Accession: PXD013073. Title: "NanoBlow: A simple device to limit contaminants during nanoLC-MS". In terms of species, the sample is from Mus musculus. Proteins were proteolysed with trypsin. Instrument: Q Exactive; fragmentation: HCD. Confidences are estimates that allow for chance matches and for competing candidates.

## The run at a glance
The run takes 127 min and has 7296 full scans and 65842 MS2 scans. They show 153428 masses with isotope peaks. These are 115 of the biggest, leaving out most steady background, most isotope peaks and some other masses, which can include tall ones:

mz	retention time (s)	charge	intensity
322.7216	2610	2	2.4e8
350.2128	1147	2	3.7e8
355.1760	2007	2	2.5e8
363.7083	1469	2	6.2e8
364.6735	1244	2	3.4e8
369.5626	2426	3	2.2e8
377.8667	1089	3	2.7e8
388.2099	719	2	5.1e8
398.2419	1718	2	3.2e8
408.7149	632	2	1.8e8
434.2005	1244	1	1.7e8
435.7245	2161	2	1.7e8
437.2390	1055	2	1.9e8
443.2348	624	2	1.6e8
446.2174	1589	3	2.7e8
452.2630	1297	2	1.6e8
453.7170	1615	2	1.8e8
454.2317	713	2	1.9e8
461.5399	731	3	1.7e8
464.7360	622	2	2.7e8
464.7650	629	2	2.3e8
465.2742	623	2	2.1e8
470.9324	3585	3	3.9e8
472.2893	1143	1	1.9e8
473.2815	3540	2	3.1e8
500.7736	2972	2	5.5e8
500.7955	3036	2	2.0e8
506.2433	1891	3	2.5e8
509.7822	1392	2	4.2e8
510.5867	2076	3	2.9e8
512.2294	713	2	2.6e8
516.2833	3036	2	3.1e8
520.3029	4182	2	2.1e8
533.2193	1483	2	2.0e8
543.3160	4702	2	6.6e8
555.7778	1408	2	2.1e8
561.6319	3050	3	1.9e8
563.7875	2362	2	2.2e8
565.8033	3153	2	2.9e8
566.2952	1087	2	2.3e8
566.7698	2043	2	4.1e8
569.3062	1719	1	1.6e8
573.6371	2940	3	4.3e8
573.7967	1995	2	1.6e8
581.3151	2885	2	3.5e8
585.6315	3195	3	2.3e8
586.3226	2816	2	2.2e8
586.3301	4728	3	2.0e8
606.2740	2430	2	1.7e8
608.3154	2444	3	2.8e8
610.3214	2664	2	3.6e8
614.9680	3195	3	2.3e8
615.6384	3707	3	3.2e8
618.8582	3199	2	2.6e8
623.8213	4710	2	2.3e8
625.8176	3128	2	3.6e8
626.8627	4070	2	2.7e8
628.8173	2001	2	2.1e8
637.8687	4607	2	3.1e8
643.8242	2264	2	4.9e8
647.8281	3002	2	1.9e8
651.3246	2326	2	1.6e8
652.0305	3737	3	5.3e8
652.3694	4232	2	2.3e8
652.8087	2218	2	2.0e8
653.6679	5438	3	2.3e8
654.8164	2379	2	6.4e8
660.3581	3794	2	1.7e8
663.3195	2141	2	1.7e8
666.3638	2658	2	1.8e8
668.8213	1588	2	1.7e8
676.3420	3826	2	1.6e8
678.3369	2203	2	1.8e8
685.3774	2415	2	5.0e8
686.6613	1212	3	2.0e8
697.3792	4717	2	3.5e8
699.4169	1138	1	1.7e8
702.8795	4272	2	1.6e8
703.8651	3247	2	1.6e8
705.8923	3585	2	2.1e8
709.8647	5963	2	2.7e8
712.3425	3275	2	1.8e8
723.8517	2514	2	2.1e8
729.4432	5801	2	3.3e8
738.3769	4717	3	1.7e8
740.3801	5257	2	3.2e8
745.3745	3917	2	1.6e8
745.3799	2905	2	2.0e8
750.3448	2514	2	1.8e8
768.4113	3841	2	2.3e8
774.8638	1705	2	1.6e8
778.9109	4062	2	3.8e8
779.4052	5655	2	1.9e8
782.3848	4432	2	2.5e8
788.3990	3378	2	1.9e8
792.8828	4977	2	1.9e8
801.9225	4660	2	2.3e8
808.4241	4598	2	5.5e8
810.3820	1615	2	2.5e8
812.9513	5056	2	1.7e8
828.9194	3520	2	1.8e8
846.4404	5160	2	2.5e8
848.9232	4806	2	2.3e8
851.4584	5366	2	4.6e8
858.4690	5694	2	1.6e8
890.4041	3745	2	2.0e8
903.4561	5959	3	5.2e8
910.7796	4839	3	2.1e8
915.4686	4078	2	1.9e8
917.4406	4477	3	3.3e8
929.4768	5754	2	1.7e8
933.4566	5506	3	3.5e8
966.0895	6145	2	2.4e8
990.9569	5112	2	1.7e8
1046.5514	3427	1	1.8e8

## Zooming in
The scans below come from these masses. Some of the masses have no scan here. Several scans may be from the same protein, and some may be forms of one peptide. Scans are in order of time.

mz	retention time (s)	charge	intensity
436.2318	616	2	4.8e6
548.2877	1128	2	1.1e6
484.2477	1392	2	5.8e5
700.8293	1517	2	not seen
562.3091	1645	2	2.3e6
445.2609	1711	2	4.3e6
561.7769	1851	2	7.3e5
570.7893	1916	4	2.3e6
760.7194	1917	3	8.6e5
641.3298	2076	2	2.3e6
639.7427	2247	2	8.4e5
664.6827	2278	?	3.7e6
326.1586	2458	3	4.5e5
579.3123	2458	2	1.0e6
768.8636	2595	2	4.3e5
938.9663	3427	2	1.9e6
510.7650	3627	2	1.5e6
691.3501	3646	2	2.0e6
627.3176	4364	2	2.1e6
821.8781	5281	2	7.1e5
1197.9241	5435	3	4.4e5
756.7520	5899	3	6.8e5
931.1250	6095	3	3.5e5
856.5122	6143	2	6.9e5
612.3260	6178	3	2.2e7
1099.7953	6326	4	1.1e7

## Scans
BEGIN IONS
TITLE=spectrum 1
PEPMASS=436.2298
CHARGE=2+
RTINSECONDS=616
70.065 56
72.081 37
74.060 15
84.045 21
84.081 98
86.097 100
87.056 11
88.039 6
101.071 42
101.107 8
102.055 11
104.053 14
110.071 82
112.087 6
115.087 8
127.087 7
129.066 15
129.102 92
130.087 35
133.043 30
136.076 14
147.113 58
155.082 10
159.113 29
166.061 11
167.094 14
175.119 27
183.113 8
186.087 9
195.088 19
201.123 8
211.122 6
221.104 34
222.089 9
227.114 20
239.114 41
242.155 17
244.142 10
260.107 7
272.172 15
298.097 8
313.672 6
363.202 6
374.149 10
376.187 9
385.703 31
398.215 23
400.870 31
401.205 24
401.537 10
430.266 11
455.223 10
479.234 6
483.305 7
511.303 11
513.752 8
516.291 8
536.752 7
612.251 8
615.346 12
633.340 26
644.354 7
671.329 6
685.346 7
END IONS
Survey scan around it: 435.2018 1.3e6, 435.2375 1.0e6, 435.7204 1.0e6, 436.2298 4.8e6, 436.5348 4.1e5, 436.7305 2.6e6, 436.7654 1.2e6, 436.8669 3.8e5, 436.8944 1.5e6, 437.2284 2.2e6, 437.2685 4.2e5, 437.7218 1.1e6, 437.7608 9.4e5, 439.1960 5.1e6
Sequence: THMQNIK
Posterior probability: 95%
Matched peaks: 147.113: y1 | 633.340: y5 | 385.703: y6^2 | 239.114: b2 | 612.251: b5 | 129.102: y1-H2O | 130.087: y1-NH3 | 221.104: b2-H2O | 74.060: a1 | 374.149: internal-MQN | 84.045: immonium Q-NH3 | 84.081: immonium K-NH3 | 86.097: immonium L/I | 87.056: immonium N | 101.071: immonium Q | 101.107: immonium K | 104.053: immonium M | 110.071: immonium H

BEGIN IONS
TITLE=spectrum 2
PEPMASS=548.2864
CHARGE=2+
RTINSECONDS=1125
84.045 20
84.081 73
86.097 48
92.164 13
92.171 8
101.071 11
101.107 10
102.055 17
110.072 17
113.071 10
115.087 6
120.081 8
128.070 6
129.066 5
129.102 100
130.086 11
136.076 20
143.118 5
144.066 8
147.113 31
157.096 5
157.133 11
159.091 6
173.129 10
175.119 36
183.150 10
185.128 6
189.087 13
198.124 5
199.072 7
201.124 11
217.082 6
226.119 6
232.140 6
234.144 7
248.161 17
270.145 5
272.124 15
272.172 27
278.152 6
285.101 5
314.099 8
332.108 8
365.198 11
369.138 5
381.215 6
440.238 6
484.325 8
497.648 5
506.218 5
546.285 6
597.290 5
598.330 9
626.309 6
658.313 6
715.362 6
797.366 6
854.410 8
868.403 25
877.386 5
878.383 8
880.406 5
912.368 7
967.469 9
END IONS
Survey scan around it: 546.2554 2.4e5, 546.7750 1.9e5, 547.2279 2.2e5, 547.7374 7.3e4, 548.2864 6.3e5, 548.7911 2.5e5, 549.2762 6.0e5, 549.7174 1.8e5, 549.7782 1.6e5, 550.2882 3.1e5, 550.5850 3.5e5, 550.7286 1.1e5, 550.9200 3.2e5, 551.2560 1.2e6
Sequence: KVAAETDFSK
Posterior probability: 99%
Matched peaks: 147.113: y1 | 234.144: y2 | 381.215: y3 | 597.290: y5 | 797.366: y7 | 868.403: y8 | 967.469: y9 | 715.362: b7 | 129.102: y1-H2O | 130.086: y1-NH3 | 101.107: a1 | 84.045: immonium E-H2O | 84.081: immonium K-NH3 | 102.055: immonium E | 120.081: immonium F

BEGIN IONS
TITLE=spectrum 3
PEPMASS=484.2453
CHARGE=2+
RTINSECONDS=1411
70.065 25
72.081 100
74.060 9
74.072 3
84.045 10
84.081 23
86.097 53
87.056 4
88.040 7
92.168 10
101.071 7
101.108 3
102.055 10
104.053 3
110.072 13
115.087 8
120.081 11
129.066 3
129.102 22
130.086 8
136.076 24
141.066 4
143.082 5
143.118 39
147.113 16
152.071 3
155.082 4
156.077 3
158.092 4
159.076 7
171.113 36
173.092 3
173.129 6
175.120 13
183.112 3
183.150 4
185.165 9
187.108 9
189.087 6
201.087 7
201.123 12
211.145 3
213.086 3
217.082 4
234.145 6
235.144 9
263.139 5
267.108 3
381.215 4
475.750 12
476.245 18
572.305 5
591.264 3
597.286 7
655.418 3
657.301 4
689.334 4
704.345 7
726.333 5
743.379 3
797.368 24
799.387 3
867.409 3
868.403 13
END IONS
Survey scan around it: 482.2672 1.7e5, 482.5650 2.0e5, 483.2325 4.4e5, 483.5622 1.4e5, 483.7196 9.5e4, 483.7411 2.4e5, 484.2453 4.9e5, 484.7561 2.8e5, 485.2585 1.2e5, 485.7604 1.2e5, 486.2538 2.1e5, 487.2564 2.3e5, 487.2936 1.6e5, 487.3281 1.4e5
Relative to scan 2, this peptide measures about 128.08 Da lighter. The peaks in common include that scan's y1, y2, y3, y5, y7 and y8.
Sequence: VAAETDFSK
Posterior probability: 99%
Matched peaks: 147.113: y1 | 234.145: y2 | 381.215: y3 | 597.286: y5 | 726.333: y6 | 797.368: y7 | 868.403: y8 | 171.113: b2 | 129.102: y1-H2O | 130.086: y1-NH3 | 143.118: a2 | 72.081: immonium V | 74.060: immonium T | 84.045: immonium E-H2O | 84.081: immonium K-NH3 | 88.040: immonium D | 101.108: immonium K | 102.055: immonium E | 120.081: immonium F

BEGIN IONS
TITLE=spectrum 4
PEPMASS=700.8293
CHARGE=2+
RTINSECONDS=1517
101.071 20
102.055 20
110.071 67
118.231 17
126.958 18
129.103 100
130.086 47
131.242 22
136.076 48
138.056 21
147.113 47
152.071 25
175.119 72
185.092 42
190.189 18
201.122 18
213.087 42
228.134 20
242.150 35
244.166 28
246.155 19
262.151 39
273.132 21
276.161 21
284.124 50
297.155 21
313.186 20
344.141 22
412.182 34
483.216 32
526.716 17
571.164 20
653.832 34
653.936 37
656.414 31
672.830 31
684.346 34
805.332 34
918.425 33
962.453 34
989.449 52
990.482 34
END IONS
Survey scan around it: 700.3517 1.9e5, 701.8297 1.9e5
Sequence: DPAQALNEQGDSR
Posterior probability: 99%
Matched peaks: 175.119: y1 | 262.151: y2 | 805.332: y7 | 918.425: y8 | 989.449: y9 | 213.087: b2 | 284.124: b3 | 412.182: b4 | 483.216: b5 | 185.092: a2 | 297.155: internal-PAQ | 313.186: internal-QAL | 101.071: immonium Q | 102.055: immonium E

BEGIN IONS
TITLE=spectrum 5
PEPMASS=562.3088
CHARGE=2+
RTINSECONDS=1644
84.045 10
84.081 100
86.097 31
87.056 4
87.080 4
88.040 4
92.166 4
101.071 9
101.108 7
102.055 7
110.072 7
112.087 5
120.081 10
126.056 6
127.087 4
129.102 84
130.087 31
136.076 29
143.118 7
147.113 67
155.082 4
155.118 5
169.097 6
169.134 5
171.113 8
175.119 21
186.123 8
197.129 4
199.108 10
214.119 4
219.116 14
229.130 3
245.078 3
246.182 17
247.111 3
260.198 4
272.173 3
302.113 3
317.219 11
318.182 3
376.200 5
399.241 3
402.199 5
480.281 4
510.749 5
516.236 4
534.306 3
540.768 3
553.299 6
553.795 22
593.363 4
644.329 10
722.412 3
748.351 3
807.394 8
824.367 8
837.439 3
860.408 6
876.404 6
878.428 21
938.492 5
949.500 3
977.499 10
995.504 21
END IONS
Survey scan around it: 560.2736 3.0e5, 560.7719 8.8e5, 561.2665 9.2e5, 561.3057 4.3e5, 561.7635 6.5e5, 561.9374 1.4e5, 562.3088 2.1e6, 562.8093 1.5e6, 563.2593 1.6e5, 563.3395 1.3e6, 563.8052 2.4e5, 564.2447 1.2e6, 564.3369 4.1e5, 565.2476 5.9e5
Sequence: KGTDELYAVK
Posterior probability: 99%
Matched peaks: 147.113: y1 | 246.182: y2 | 317.219: y3 | 480.281: y4 | 593.363: y5 | 722.412: y6 | 837.439: y7 | 938.492: y8 | 995.504: y9 | 186.123: b2 | 402.199: b4 | 644.329: b6 | 807.394: b7 | 878.428: b8 | 977.499: b9 | 129.102: y1-H2O | 130.087: y1-NH3 | 169.097: b2-NH3 | 860.408: b8-H2O | 101.108: a1 | 949.500: a9 | 553.299: precursor-H2O^2 | 553.795: precursor-NH3^2 | 143.118: internal-AV-CO | 171.113: internal-AV | 245.078: internal-DE | 84.045: immonium E-H2O | 84.081: immonium K-NH3 | 86.097: immonium L/I | 88.040: immonium D | 102.055: immonium E | 136.076: immonium Y

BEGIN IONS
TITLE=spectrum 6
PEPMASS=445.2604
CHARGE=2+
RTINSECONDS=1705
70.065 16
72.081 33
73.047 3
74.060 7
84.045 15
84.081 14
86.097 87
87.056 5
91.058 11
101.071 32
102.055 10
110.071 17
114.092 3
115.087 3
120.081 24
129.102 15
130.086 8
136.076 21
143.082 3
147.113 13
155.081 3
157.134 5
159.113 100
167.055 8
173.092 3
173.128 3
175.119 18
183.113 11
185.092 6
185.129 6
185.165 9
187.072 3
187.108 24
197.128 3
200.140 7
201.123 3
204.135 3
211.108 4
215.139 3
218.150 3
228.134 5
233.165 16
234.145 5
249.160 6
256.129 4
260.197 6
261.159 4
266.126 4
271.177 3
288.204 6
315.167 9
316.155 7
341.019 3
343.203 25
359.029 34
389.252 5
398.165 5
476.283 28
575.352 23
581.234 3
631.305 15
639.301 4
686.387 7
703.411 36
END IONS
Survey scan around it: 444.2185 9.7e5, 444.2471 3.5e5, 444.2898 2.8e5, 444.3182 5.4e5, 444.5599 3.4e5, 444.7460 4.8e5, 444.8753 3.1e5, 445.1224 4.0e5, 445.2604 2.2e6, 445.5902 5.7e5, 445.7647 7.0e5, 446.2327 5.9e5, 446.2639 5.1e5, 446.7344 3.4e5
Sequence: SVQVSTLR
Posterior probability: 99%
Matched peaks: 175.119: y1 | 288.204: y2 | 389.252: y3 | 476.283: y4 | 575.352: y5 | 703.411: y6 | 187.108: b2 | 315.167: b3 | 271.177: y2-NH3 | 686.387: y6-NH3 | 343.203: y6-H2O^2 | 159.113: a2 | 197.128: internal-TL-H2O | 200.140: internal-VQ-CO | 215.139: internal-TL | 228.134: internal-VQ | 72.081: immonium V | 74.060: immonium T | 84.045: immonium Q-NH3 | 86.097: immonium L/I | 101.071: immonium Q

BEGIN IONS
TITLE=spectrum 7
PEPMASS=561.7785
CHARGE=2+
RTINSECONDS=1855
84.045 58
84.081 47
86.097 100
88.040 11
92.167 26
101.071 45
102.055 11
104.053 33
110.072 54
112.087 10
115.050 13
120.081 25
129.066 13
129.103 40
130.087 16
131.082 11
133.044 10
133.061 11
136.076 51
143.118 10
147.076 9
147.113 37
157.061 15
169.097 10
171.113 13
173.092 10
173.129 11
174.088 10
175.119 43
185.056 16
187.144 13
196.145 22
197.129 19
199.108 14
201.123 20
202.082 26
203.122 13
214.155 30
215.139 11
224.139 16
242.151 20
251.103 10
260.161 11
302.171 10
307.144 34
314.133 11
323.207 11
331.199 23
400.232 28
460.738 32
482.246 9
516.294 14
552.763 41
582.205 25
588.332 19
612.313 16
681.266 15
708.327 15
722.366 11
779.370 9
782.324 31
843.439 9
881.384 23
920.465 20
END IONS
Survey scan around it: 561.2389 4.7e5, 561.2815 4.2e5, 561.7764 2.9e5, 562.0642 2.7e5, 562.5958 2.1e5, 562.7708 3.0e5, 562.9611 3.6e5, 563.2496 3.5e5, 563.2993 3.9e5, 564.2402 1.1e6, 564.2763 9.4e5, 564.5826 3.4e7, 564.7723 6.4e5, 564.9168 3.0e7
Sequence: QLVTVC(cam)DC(cam)K
Posterior probability: 90%
Matched peaks: 147.113: y1 | 307.144: y2 | 582.205: y4 | 681.266: y5 | 782.324: y6 | 881.384: y7 | 242.151: b2 | 129.103: y1-H2O | 130.087: y1-NH3 | 224.139: b2-H2O | 323.207: b3-H2O | 101.071: a1 | 214.155: a2 | 552.763: precursor-H2O^2 | 84.045: immonium Q-NH3 | 84.081: immonium K-NH3 | 86.097: immonium L/I | 88.040: immonium D | 133.044: immonium C(cam)

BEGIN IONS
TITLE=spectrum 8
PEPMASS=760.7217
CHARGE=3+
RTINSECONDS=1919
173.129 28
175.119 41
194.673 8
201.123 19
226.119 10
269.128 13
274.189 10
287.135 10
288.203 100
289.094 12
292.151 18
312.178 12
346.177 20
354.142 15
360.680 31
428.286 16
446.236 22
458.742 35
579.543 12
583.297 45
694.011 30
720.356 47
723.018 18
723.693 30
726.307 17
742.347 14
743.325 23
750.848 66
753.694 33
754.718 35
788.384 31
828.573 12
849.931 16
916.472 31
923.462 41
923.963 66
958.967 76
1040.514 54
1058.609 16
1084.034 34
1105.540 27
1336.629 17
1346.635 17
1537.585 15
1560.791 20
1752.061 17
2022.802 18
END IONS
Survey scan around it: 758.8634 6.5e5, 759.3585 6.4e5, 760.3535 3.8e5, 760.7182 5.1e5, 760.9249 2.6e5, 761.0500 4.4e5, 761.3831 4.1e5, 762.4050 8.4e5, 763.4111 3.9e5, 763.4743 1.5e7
Sequence: LSYAGGRPPSYAGSPVHHAAER
Posterior probability: 90%
Matched peaks: 175.119: y1 | 446.236: y4 | 583.297: y5 | 292.151: y5^2 | 720.356: y6 | 360.680: y6^2 | 916.472: y8 | 458.742: y8^2 | 788.384: y15^2 | 923.462: y18^2 | 958.967: y19^2 | 1040.514: y20^2 | 694.011: y20^3 | 1084.034: y21^2 | 723.018: y21^3 | 201.123: b2 | 1560.791: b16 | 287.135: y2-NH3 | 346.177: b3-H2O | 1346.635: b14-H2O | 173.129: a2 | 754.718: precursor-H2O^3 | 923.963: y18^2 13C

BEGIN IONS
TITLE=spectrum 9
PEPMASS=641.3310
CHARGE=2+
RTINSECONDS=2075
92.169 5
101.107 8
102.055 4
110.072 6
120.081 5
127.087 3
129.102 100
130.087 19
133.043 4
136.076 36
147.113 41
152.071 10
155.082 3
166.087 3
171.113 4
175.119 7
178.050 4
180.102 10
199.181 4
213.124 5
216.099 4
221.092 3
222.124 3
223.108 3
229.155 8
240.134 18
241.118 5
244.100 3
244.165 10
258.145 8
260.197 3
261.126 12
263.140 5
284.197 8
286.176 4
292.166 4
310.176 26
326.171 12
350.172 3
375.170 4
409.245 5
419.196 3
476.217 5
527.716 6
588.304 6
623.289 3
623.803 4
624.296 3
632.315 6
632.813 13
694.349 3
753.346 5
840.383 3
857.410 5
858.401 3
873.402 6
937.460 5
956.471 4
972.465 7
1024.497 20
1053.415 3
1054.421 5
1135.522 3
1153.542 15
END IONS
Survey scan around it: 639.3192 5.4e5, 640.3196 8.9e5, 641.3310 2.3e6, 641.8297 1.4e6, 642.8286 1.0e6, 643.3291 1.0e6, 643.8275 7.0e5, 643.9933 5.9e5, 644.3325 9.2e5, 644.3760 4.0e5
Sequence: KESVHVYYEK
Posterior probability: 55%
Also possible: KESVHVYEYK [30%]
These differ by one swap of neighbours.
Matched peaks under the best match: 147.113: y1 | 937.460: y7 | 1024.497: y8 | 1153.542: y9 | 258.145: b2 | 1135.522: b9 | 129.102: y1-H2O | 130.087: y1-NH3 | 240.134: b2-H2O | 241.118: b2-NH3 | 101.107: a1 | 632.315: precursor-H2O^2 | 632.813: precursor-NH3^2 | 102.055: immonium E | 110.072: immonium H | 136.076: immonium Y

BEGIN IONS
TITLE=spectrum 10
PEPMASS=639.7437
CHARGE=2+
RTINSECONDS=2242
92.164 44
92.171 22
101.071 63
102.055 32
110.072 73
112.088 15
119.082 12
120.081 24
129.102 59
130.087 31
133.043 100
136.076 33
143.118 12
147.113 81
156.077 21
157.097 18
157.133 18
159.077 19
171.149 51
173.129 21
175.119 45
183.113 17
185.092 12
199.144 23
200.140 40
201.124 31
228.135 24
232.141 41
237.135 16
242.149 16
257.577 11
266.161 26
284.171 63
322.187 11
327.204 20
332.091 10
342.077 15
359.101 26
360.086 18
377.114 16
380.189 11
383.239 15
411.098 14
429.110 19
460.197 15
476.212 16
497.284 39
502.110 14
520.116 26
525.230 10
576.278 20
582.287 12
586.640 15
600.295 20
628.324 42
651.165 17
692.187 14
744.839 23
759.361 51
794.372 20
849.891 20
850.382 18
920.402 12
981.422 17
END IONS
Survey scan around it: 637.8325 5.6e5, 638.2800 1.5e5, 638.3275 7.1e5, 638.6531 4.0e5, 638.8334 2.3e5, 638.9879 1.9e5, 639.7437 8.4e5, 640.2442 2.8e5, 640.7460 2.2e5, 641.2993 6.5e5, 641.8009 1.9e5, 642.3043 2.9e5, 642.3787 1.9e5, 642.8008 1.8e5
Sequence: C(pyrocam)DTC(cam)MMNVHK
Posterior probability: 70%
Matched peaks: 147.113: y1 | 284.171: y2 | 383.239: y3 | 497.284: y4 | 628.324: y5 | 759.361: y6 | 380.189: y6^2 | 460.197: y7^2 | 360.086: b3 | 520.116: b4 | 651.165: b5 | 129.102: y1-H2O | 130.087: y1-NH3 | 266.161: y2-H2O | 342.077: b3-H2O | 502.110: b4-H2O | 332.091: a3 | 359.101: internal-DTC(cam)-H2O | 377.114: internal-DTC(cam) | 110.072: immonium H | 133.043: immonium C(cam)

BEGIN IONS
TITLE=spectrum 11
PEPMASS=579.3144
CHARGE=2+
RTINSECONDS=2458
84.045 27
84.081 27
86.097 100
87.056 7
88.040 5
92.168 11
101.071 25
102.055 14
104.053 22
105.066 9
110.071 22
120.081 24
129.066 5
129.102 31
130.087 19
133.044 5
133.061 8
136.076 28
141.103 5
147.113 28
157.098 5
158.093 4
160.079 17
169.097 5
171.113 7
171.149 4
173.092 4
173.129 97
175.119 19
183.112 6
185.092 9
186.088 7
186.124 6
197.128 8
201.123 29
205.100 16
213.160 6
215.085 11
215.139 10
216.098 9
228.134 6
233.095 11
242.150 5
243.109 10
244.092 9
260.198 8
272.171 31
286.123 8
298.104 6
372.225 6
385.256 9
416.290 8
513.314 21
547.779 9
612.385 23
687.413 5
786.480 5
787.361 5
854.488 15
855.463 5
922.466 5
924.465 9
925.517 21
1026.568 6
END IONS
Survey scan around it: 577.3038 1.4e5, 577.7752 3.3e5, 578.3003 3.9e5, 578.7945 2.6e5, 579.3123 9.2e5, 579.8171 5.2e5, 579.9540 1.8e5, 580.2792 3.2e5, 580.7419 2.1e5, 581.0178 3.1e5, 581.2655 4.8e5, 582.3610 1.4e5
Sequence: MTANQVQIPR
Posterior probability: 99%
Matched peaks: 175.119: y1 | 272.171: y2 | 385.256: y3 | 513.314: y4 | 612.385: y5 | 854.488: y7 | 925.517: y8 | 1026.568: y9 | 233.095: b2 | 158.093: y1-NH3 | 215.085: b2-H2O | 286.123: b3-H2O | 205.100: a2 | 84.045: immonium Q-NH3 | 86.097: immonium L/I | 87.056: immonium N | 101.071: immonium Q | 104.053: immonium M

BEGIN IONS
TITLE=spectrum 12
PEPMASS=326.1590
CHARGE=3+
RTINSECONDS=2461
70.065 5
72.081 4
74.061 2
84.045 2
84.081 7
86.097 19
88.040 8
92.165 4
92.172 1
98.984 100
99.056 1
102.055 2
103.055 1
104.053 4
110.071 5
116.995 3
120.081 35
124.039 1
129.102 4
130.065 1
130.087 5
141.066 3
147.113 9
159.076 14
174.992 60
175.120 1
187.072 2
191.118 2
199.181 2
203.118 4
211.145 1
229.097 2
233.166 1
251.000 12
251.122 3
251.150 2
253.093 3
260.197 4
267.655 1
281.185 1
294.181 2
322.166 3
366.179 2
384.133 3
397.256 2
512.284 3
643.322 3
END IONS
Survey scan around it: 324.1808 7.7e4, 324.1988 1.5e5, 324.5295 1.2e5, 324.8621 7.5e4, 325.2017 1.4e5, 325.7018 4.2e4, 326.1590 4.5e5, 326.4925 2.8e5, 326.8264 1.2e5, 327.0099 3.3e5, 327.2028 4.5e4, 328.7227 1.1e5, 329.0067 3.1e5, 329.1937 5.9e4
Sequence: DAFMDHLK
Posterior probability: 99%
Matched peaks: 147.113: y1 | 74.061: y1^2 | 260.197: y2 | 397.256: y3 | 512.284: y4 | 643.322: y5 | 322.166: y5^2 | 187.072: b2 | 129.102: y1-H2O | 130.087: y1-NH3 | 88.040: a1 | 159.076: a2 | 366.179: internal-DHL | 384.133: internal-MDH | 84.081: immonium K-NH3 | 86.097: immonium L/I | 104.053: immonium M | 110.071: immonium H | 120.081: immonium F

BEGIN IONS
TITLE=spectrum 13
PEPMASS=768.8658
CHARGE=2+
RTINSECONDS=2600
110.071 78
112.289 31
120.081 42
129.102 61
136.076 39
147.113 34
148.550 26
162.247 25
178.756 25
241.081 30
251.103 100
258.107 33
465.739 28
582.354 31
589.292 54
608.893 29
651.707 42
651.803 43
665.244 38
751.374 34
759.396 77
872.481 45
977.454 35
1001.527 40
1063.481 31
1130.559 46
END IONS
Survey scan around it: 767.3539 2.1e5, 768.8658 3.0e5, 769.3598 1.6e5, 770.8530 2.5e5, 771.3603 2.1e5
Sequence: DYQEEIAVAQENK
Posterior probability: 99%
Matched peaks: 147.113: y1 | 589.292: y5 | 759.396: y7 | 872.481: y8 | 1001.527: y9 | 1130.559: y10 | 665.244: b5 | 129.102: y1-H2O | 251.103: a2 | 258.107: internal-QE | 136.076: immonium Y

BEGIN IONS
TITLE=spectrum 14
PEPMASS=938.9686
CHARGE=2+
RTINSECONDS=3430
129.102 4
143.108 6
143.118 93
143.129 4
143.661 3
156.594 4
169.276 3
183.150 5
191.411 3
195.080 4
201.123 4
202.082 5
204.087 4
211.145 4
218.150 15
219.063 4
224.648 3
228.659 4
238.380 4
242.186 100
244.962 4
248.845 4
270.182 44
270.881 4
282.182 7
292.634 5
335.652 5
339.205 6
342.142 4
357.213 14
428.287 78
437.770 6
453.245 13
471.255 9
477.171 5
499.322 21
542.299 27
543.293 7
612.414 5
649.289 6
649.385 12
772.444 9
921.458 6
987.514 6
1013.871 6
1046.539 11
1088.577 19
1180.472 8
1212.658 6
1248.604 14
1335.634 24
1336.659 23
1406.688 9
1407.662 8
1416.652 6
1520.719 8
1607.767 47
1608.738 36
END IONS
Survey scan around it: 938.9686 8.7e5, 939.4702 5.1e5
Sequence: DKLNAAFQGSFPNPENK
Posterior probability: 35%
Matched peaks: 1335.634: y12 | 1406.688: y13 | 1520.719: y14 | 357.213: b3 | 471.255: b4 | 542.299: b5 | 129.102: y1-H2O | 339.205: b3-H2O | 453.245: b4-H2O

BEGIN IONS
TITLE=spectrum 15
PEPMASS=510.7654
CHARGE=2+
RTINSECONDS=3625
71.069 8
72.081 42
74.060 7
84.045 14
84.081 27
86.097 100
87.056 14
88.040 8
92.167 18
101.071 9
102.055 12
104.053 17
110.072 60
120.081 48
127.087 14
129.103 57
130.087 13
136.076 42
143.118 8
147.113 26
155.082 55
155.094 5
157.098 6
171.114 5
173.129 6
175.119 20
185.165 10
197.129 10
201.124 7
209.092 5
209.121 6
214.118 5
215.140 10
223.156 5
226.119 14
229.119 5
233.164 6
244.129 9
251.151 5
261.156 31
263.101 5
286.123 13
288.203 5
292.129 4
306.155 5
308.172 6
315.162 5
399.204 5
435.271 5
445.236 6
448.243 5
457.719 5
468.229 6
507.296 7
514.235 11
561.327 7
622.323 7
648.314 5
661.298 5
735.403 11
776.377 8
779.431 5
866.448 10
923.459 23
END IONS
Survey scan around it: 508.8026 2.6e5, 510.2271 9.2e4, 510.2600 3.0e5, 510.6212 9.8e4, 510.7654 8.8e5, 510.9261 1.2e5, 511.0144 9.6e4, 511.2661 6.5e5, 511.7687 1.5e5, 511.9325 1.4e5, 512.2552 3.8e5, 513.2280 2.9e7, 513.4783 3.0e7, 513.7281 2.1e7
Sequence: PGMLDFVNK
Posterior probability: 99%
Matched peaks: 147.113: y1 | 261.156: y2 | 507.296: y4 | 622.323: y5 | 735.403: y6 | 866.448: y7 | 923.459: y8 | 155.082: b2 | 286.123: b3 | 399.204: b4 | 514.235: b5 | 661.298: b6 | 129.103: y1-H2O | 130.087: y1-NH3 | 244.129: y2-NH3 | 127.087: a2 | 201.124: internal-LD-CO | 214.118: internal-VN | 229.119: internal-LD | 263.101: internal-DF | 72.081: immonium V | 84.081: immonium K-NH3 | 86.097: immonium L/I | 87.056: immonium N | 88.040: immonium D | 104.053: immonium M | 120.081: immonium F

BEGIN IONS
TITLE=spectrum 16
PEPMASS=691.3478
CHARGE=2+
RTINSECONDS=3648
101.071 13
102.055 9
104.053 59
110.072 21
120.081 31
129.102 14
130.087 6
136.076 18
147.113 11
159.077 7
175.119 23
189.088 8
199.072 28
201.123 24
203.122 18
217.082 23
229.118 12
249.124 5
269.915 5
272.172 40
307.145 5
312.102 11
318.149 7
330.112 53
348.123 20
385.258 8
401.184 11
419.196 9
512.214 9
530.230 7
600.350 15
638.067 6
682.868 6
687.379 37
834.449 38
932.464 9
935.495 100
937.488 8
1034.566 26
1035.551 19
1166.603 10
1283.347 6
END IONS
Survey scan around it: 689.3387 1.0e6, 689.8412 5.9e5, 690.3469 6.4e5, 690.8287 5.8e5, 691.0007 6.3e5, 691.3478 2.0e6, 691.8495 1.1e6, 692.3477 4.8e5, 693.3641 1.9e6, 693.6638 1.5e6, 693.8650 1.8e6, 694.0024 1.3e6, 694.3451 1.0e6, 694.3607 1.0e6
Sequence: ESMVTFSNTLPR
Posterior probability: 99%
Matched peaks: 175.119: y1 | 272.172: y2 | 385.258: y3 | 600.350: y5 | 687.379: y6 | 834.449: y7 | 935.495: y8 | 1034.566: y9 | 217.082: b2 | 348.123: b3 | 199.072: b2-H2O | 330.112: b3-H2O | 530.230: b5-H2O | 102.055: a1 | 189.088: a2 | 201.123: internal-VT | 249.124: internal-TF | 318.149: internal-SMV | 419.196: internal-SMVT | 104.053: immonium M | 120.081: immonium F

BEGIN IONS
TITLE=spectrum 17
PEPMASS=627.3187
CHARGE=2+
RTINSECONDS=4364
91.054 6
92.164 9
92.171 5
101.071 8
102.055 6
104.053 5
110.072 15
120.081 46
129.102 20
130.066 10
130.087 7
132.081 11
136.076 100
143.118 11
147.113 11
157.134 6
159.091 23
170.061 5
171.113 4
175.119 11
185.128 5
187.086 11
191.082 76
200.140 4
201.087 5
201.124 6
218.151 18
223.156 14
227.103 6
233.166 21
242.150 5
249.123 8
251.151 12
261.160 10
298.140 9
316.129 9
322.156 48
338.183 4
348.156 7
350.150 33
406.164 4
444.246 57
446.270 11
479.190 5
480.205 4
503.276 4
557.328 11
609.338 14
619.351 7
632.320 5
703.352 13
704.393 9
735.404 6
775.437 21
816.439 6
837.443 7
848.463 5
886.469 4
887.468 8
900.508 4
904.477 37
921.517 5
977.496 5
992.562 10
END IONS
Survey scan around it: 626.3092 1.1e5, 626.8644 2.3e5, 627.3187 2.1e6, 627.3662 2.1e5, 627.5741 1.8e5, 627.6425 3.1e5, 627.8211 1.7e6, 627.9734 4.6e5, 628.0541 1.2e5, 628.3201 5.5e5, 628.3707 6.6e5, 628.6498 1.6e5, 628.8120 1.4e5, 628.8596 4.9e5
Sequence: YWEAFLPEAK
Posterior probability: 99%
Matched peaks: 147.113: y1 | 218.151: y2 | 444.246: y4 | 557.328: y5 | 704.393: y6 | 775.437: y7 | 904.477: y8 | 350.150: b2 | 479.190: b3 | 129.102: y1-H2O | 130.087: y1-NH3 | 200.140: y2-H2O | 201.124: y2-NH3 | 886.469: y8-H2O | 322.156: a2 | 201.087: internal-EA | 227.103: internal-PE | 233.166: internal-FL-CO | 261.160: internal-FL | 298.140: internal-PEA | 316.129: internal-WE | 348.156: internal-EAF | 102.055: immonium E | 120.081: immonium F | 136.076: immonium Y | 159.091: immonium W

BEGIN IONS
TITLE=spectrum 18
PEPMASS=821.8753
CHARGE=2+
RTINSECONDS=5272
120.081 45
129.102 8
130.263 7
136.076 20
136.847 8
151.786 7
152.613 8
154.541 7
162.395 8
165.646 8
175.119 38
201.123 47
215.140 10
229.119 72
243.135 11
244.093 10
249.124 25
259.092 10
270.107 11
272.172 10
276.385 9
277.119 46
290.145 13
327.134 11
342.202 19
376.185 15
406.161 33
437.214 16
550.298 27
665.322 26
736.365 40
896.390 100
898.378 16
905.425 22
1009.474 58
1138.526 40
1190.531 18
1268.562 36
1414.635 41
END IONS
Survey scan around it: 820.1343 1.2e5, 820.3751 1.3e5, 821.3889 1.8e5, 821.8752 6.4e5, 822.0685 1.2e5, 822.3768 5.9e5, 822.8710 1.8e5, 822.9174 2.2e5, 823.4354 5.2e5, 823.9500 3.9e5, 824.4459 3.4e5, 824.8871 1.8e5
Sequence: VEFEELC(cam)ADLFDR
Posterior probability: 99%
Matched peaks: 175.119: y1 | 290.145: y2 | 437.214: y3 | 550.298: y4 | 665.322: y5 | 736.365: y6 | 896.390: y7 | 1009.474: y8 | 1138.526: y9 | 1414.635: y11 | 229.119: b2 | 376.185: b3 | 201.123: a2 | 215.140: internal-EL-CO | 243.135: internal-EL | 249.124: internal-EF-CO | 259.092: internal-EE | 277.119: internal-EF | 406.161: internal-EFE | 120.081: immonium F

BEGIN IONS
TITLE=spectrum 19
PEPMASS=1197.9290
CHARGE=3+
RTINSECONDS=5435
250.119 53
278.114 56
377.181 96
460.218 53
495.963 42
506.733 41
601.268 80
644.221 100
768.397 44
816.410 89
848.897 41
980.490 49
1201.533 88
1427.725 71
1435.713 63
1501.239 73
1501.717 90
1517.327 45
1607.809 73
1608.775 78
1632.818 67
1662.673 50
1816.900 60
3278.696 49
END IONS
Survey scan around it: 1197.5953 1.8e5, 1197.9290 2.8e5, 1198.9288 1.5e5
Sequence: NYVTIMQNNPLTSGLEPSPPQ(deam)C(cam)DYIRPSLTGK
Posterior probability: 45%
Matched peaks: 768.397: y13^2 | 1632.818: y14 | 1816.900: y16 | 1435.713: y26^2 | 1501.239: y27^2 | 278.114: b2 | 377.181: b3 | 460.218: b4-H2O | 250.119: a2

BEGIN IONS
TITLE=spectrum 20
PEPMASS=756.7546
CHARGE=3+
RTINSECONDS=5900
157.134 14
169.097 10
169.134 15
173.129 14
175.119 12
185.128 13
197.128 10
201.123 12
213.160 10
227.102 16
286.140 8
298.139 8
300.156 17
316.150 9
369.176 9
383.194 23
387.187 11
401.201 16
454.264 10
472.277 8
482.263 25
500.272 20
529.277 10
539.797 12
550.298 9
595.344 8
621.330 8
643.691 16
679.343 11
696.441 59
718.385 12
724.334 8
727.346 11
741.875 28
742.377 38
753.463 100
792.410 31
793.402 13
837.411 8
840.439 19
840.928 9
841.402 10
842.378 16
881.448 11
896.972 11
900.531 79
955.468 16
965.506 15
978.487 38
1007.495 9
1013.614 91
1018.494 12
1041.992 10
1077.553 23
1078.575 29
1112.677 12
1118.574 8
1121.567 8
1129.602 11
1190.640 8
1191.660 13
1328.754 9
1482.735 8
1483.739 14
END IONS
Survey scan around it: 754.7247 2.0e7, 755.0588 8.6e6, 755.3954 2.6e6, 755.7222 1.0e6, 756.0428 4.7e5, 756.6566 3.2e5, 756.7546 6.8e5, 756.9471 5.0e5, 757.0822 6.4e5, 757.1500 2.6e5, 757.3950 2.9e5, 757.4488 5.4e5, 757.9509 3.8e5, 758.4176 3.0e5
Sequence: KIPPGAEASNILVGELEFLDR
Posterior probability: 90%
Matched peaks: 175.119: y1 | 550.298: y4 | 679.343: y5 | 792.410: y6 | 978.487: y8 | 1077.553: y9 | 1190.640: y10 | 965.506: b10 | 1078.575: b11 | 539.797: b11^2 | 1191.660: b12
Likely also present: ALDTVLFGPPLLTR (2+), giving 185.128: b2 | 300.156: b3 | 401.201: b4 | 500.272: b5 | 696.441: y6 | 753.463: y7 | 900.531: y8 | 1013.614: y9 | 1112.677: y10 | 1328.754: y12

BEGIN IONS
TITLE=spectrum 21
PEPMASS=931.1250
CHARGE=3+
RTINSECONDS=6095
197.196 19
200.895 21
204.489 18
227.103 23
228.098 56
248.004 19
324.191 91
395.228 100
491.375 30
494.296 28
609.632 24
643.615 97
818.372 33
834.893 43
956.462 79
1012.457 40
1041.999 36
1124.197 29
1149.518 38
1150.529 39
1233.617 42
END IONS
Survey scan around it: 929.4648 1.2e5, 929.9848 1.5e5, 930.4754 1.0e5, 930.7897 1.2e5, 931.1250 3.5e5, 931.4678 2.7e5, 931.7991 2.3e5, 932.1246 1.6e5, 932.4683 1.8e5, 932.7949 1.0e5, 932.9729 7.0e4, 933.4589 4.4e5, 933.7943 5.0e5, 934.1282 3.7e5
Sequence: (pyro)-QVLAVEEQLEHC(cam)MLGHTIDLNSGSK
Posterior probability: 60%
Matched peaks: 956.462: y17^2 | 1149.518: y20^2 | 324.191: b3 | 395.228: b4 | 494.296: b5

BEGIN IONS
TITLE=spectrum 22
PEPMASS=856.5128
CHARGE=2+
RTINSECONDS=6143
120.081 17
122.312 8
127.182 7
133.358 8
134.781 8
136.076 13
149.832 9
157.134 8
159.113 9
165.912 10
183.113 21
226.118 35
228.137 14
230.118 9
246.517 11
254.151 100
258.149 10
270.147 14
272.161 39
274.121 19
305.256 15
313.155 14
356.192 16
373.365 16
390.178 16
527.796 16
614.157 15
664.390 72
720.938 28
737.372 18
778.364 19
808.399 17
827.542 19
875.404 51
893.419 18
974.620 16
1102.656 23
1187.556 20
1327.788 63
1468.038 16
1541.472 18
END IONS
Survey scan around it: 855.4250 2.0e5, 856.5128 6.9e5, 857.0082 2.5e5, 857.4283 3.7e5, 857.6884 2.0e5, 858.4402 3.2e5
Sequence: LSALPQQFNVIVALAK
Posterior probability: 90%
Matched peaks: 827.542: y8 | 974.620: y9 | 1102.656: y10 | 1327.788: y12 | 664.390: y12^2 | 720.938: y13^2 | 272.161: b3 | 183.113: b2-H2O | 254.151: b3-H2O | 226.118: internal-PQ | 390.178: internal-QFN | 120.081: immonium F

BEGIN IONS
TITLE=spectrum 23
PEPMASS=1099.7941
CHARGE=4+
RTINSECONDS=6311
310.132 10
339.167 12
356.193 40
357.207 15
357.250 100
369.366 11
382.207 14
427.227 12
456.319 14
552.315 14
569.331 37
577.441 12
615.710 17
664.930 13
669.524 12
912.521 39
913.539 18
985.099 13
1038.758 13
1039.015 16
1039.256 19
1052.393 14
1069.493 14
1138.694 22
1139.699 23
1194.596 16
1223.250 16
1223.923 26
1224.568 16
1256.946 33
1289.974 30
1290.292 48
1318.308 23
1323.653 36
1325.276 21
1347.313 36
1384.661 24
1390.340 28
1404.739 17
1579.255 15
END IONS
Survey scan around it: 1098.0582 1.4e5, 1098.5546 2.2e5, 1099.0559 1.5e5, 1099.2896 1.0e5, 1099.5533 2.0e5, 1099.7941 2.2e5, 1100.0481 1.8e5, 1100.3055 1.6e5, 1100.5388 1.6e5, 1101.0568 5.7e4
Sequence: LNQATVTSNRPGLFYGQC(cam)SEIC(cam)GSNHSFMPIVLEMVPLK isolated at M+1
Posterior probability: 45%
Also possible: LNQATVTSN(deam)RPGLFYGQC(cam)SEIC(cam)GSNHSFMPIVLEMVPLK [5%]
Matched peaks under the best match: 357.250: y3 | 456.319: y4 | 1138.694: y10 | 1194.596: y21^2 | 1223.250: y32^3 | 1256.946: y33^3 | 1289.974: y34^3 | 1323.653: y35^3 | 1347.313: y36^3 | 356.193: b3 | 427.227: b4 | 339.167: b3-NH3 | 1039.015: b19-H2O^2 | 1139.699: y10 13C

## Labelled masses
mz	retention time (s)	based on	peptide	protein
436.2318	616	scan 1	THMQNIK	Septin9
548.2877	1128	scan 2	KVAAETDFSK	Srcin1
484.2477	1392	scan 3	VAAETDFSK	Srcin1
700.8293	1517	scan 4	DPAQALNEQGDSR	Wdfy3
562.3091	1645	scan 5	KGTDELYAVK	Prkcb
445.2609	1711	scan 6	SVQVSTLR	Arpc1a
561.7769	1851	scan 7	QLVTVC(cam)DC(cam)K	Inpp4a
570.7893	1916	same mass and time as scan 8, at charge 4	LSYAGGRPPSYAGSPVHHAAER	Srcin1
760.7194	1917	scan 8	LSYAGGRPPSYAGSPVHHAAER	Srcin1
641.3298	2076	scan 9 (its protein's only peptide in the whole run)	KESVHVYYEK (uncertain)	Cerkl, if the peptide is right (rests on one peptide)
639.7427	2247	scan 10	C(pyrocam)DTC(cam)MMNVHK (uncertain)	Prkcb, if the peptide is right
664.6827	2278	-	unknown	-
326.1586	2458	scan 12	DAFMDHLK	Srcin1
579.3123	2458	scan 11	MTANQVQIPR	Lamp5
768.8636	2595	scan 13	DYQEEIAVAQENK	Syne1
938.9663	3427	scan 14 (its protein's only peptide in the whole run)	DKLNAAFQGSFPNPENK (only a guess)	Knl1, if the peptide is right (rests on one peptide)
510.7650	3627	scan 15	PGMLDFVNK	Eci2
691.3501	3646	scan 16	ESMVTFSNTLPR	Plppr4
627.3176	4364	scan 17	YWEAFLPEAK	Snx2 (or a close relative)
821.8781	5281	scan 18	VEFEELC(cam)ADLFDR	Hyou1
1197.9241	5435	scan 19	NYVTIMQNNPLTSGLEPSPPQ(deam)C(cam)DYIRPSLTGK (only a guess)	Nck1, if the peptide is right
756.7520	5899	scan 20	KIPPGAEASNILVGELEFLDR	Slc4a10
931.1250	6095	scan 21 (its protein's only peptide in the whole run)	(pyro)-QVLAVEEQLEHC(cam)MLGHTIDLNSGSK (uncertain)	Rab9b, if the peptide is right (rests on one peptide)
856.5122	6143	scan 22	LSALPQQFNVIVALAK	Syne1
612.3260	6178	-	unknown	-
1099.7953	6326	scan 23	LNQATVTSNRPGLFYGQC(cam)SEIC(cam)GSNHSFMPIVLEMVPLK isolated at M+1 (only a guess)	Mtco2, if the peptide is right

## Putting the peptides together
- Scans 2, 3, 8 and 12: 4 peptides of SRC kinase signaling inhibitor 1 (Srcin1, Q9QWI6). These scans cover residues 115-122, 398-419 and 914-923 of its 1250 residues.
- Scans 13 and 22: 2 peptides of Nesprin-1 (Syne1, Q6ZWR6). These scans cover residues 4643-4658 and 7824-7836 of its 8799 residues.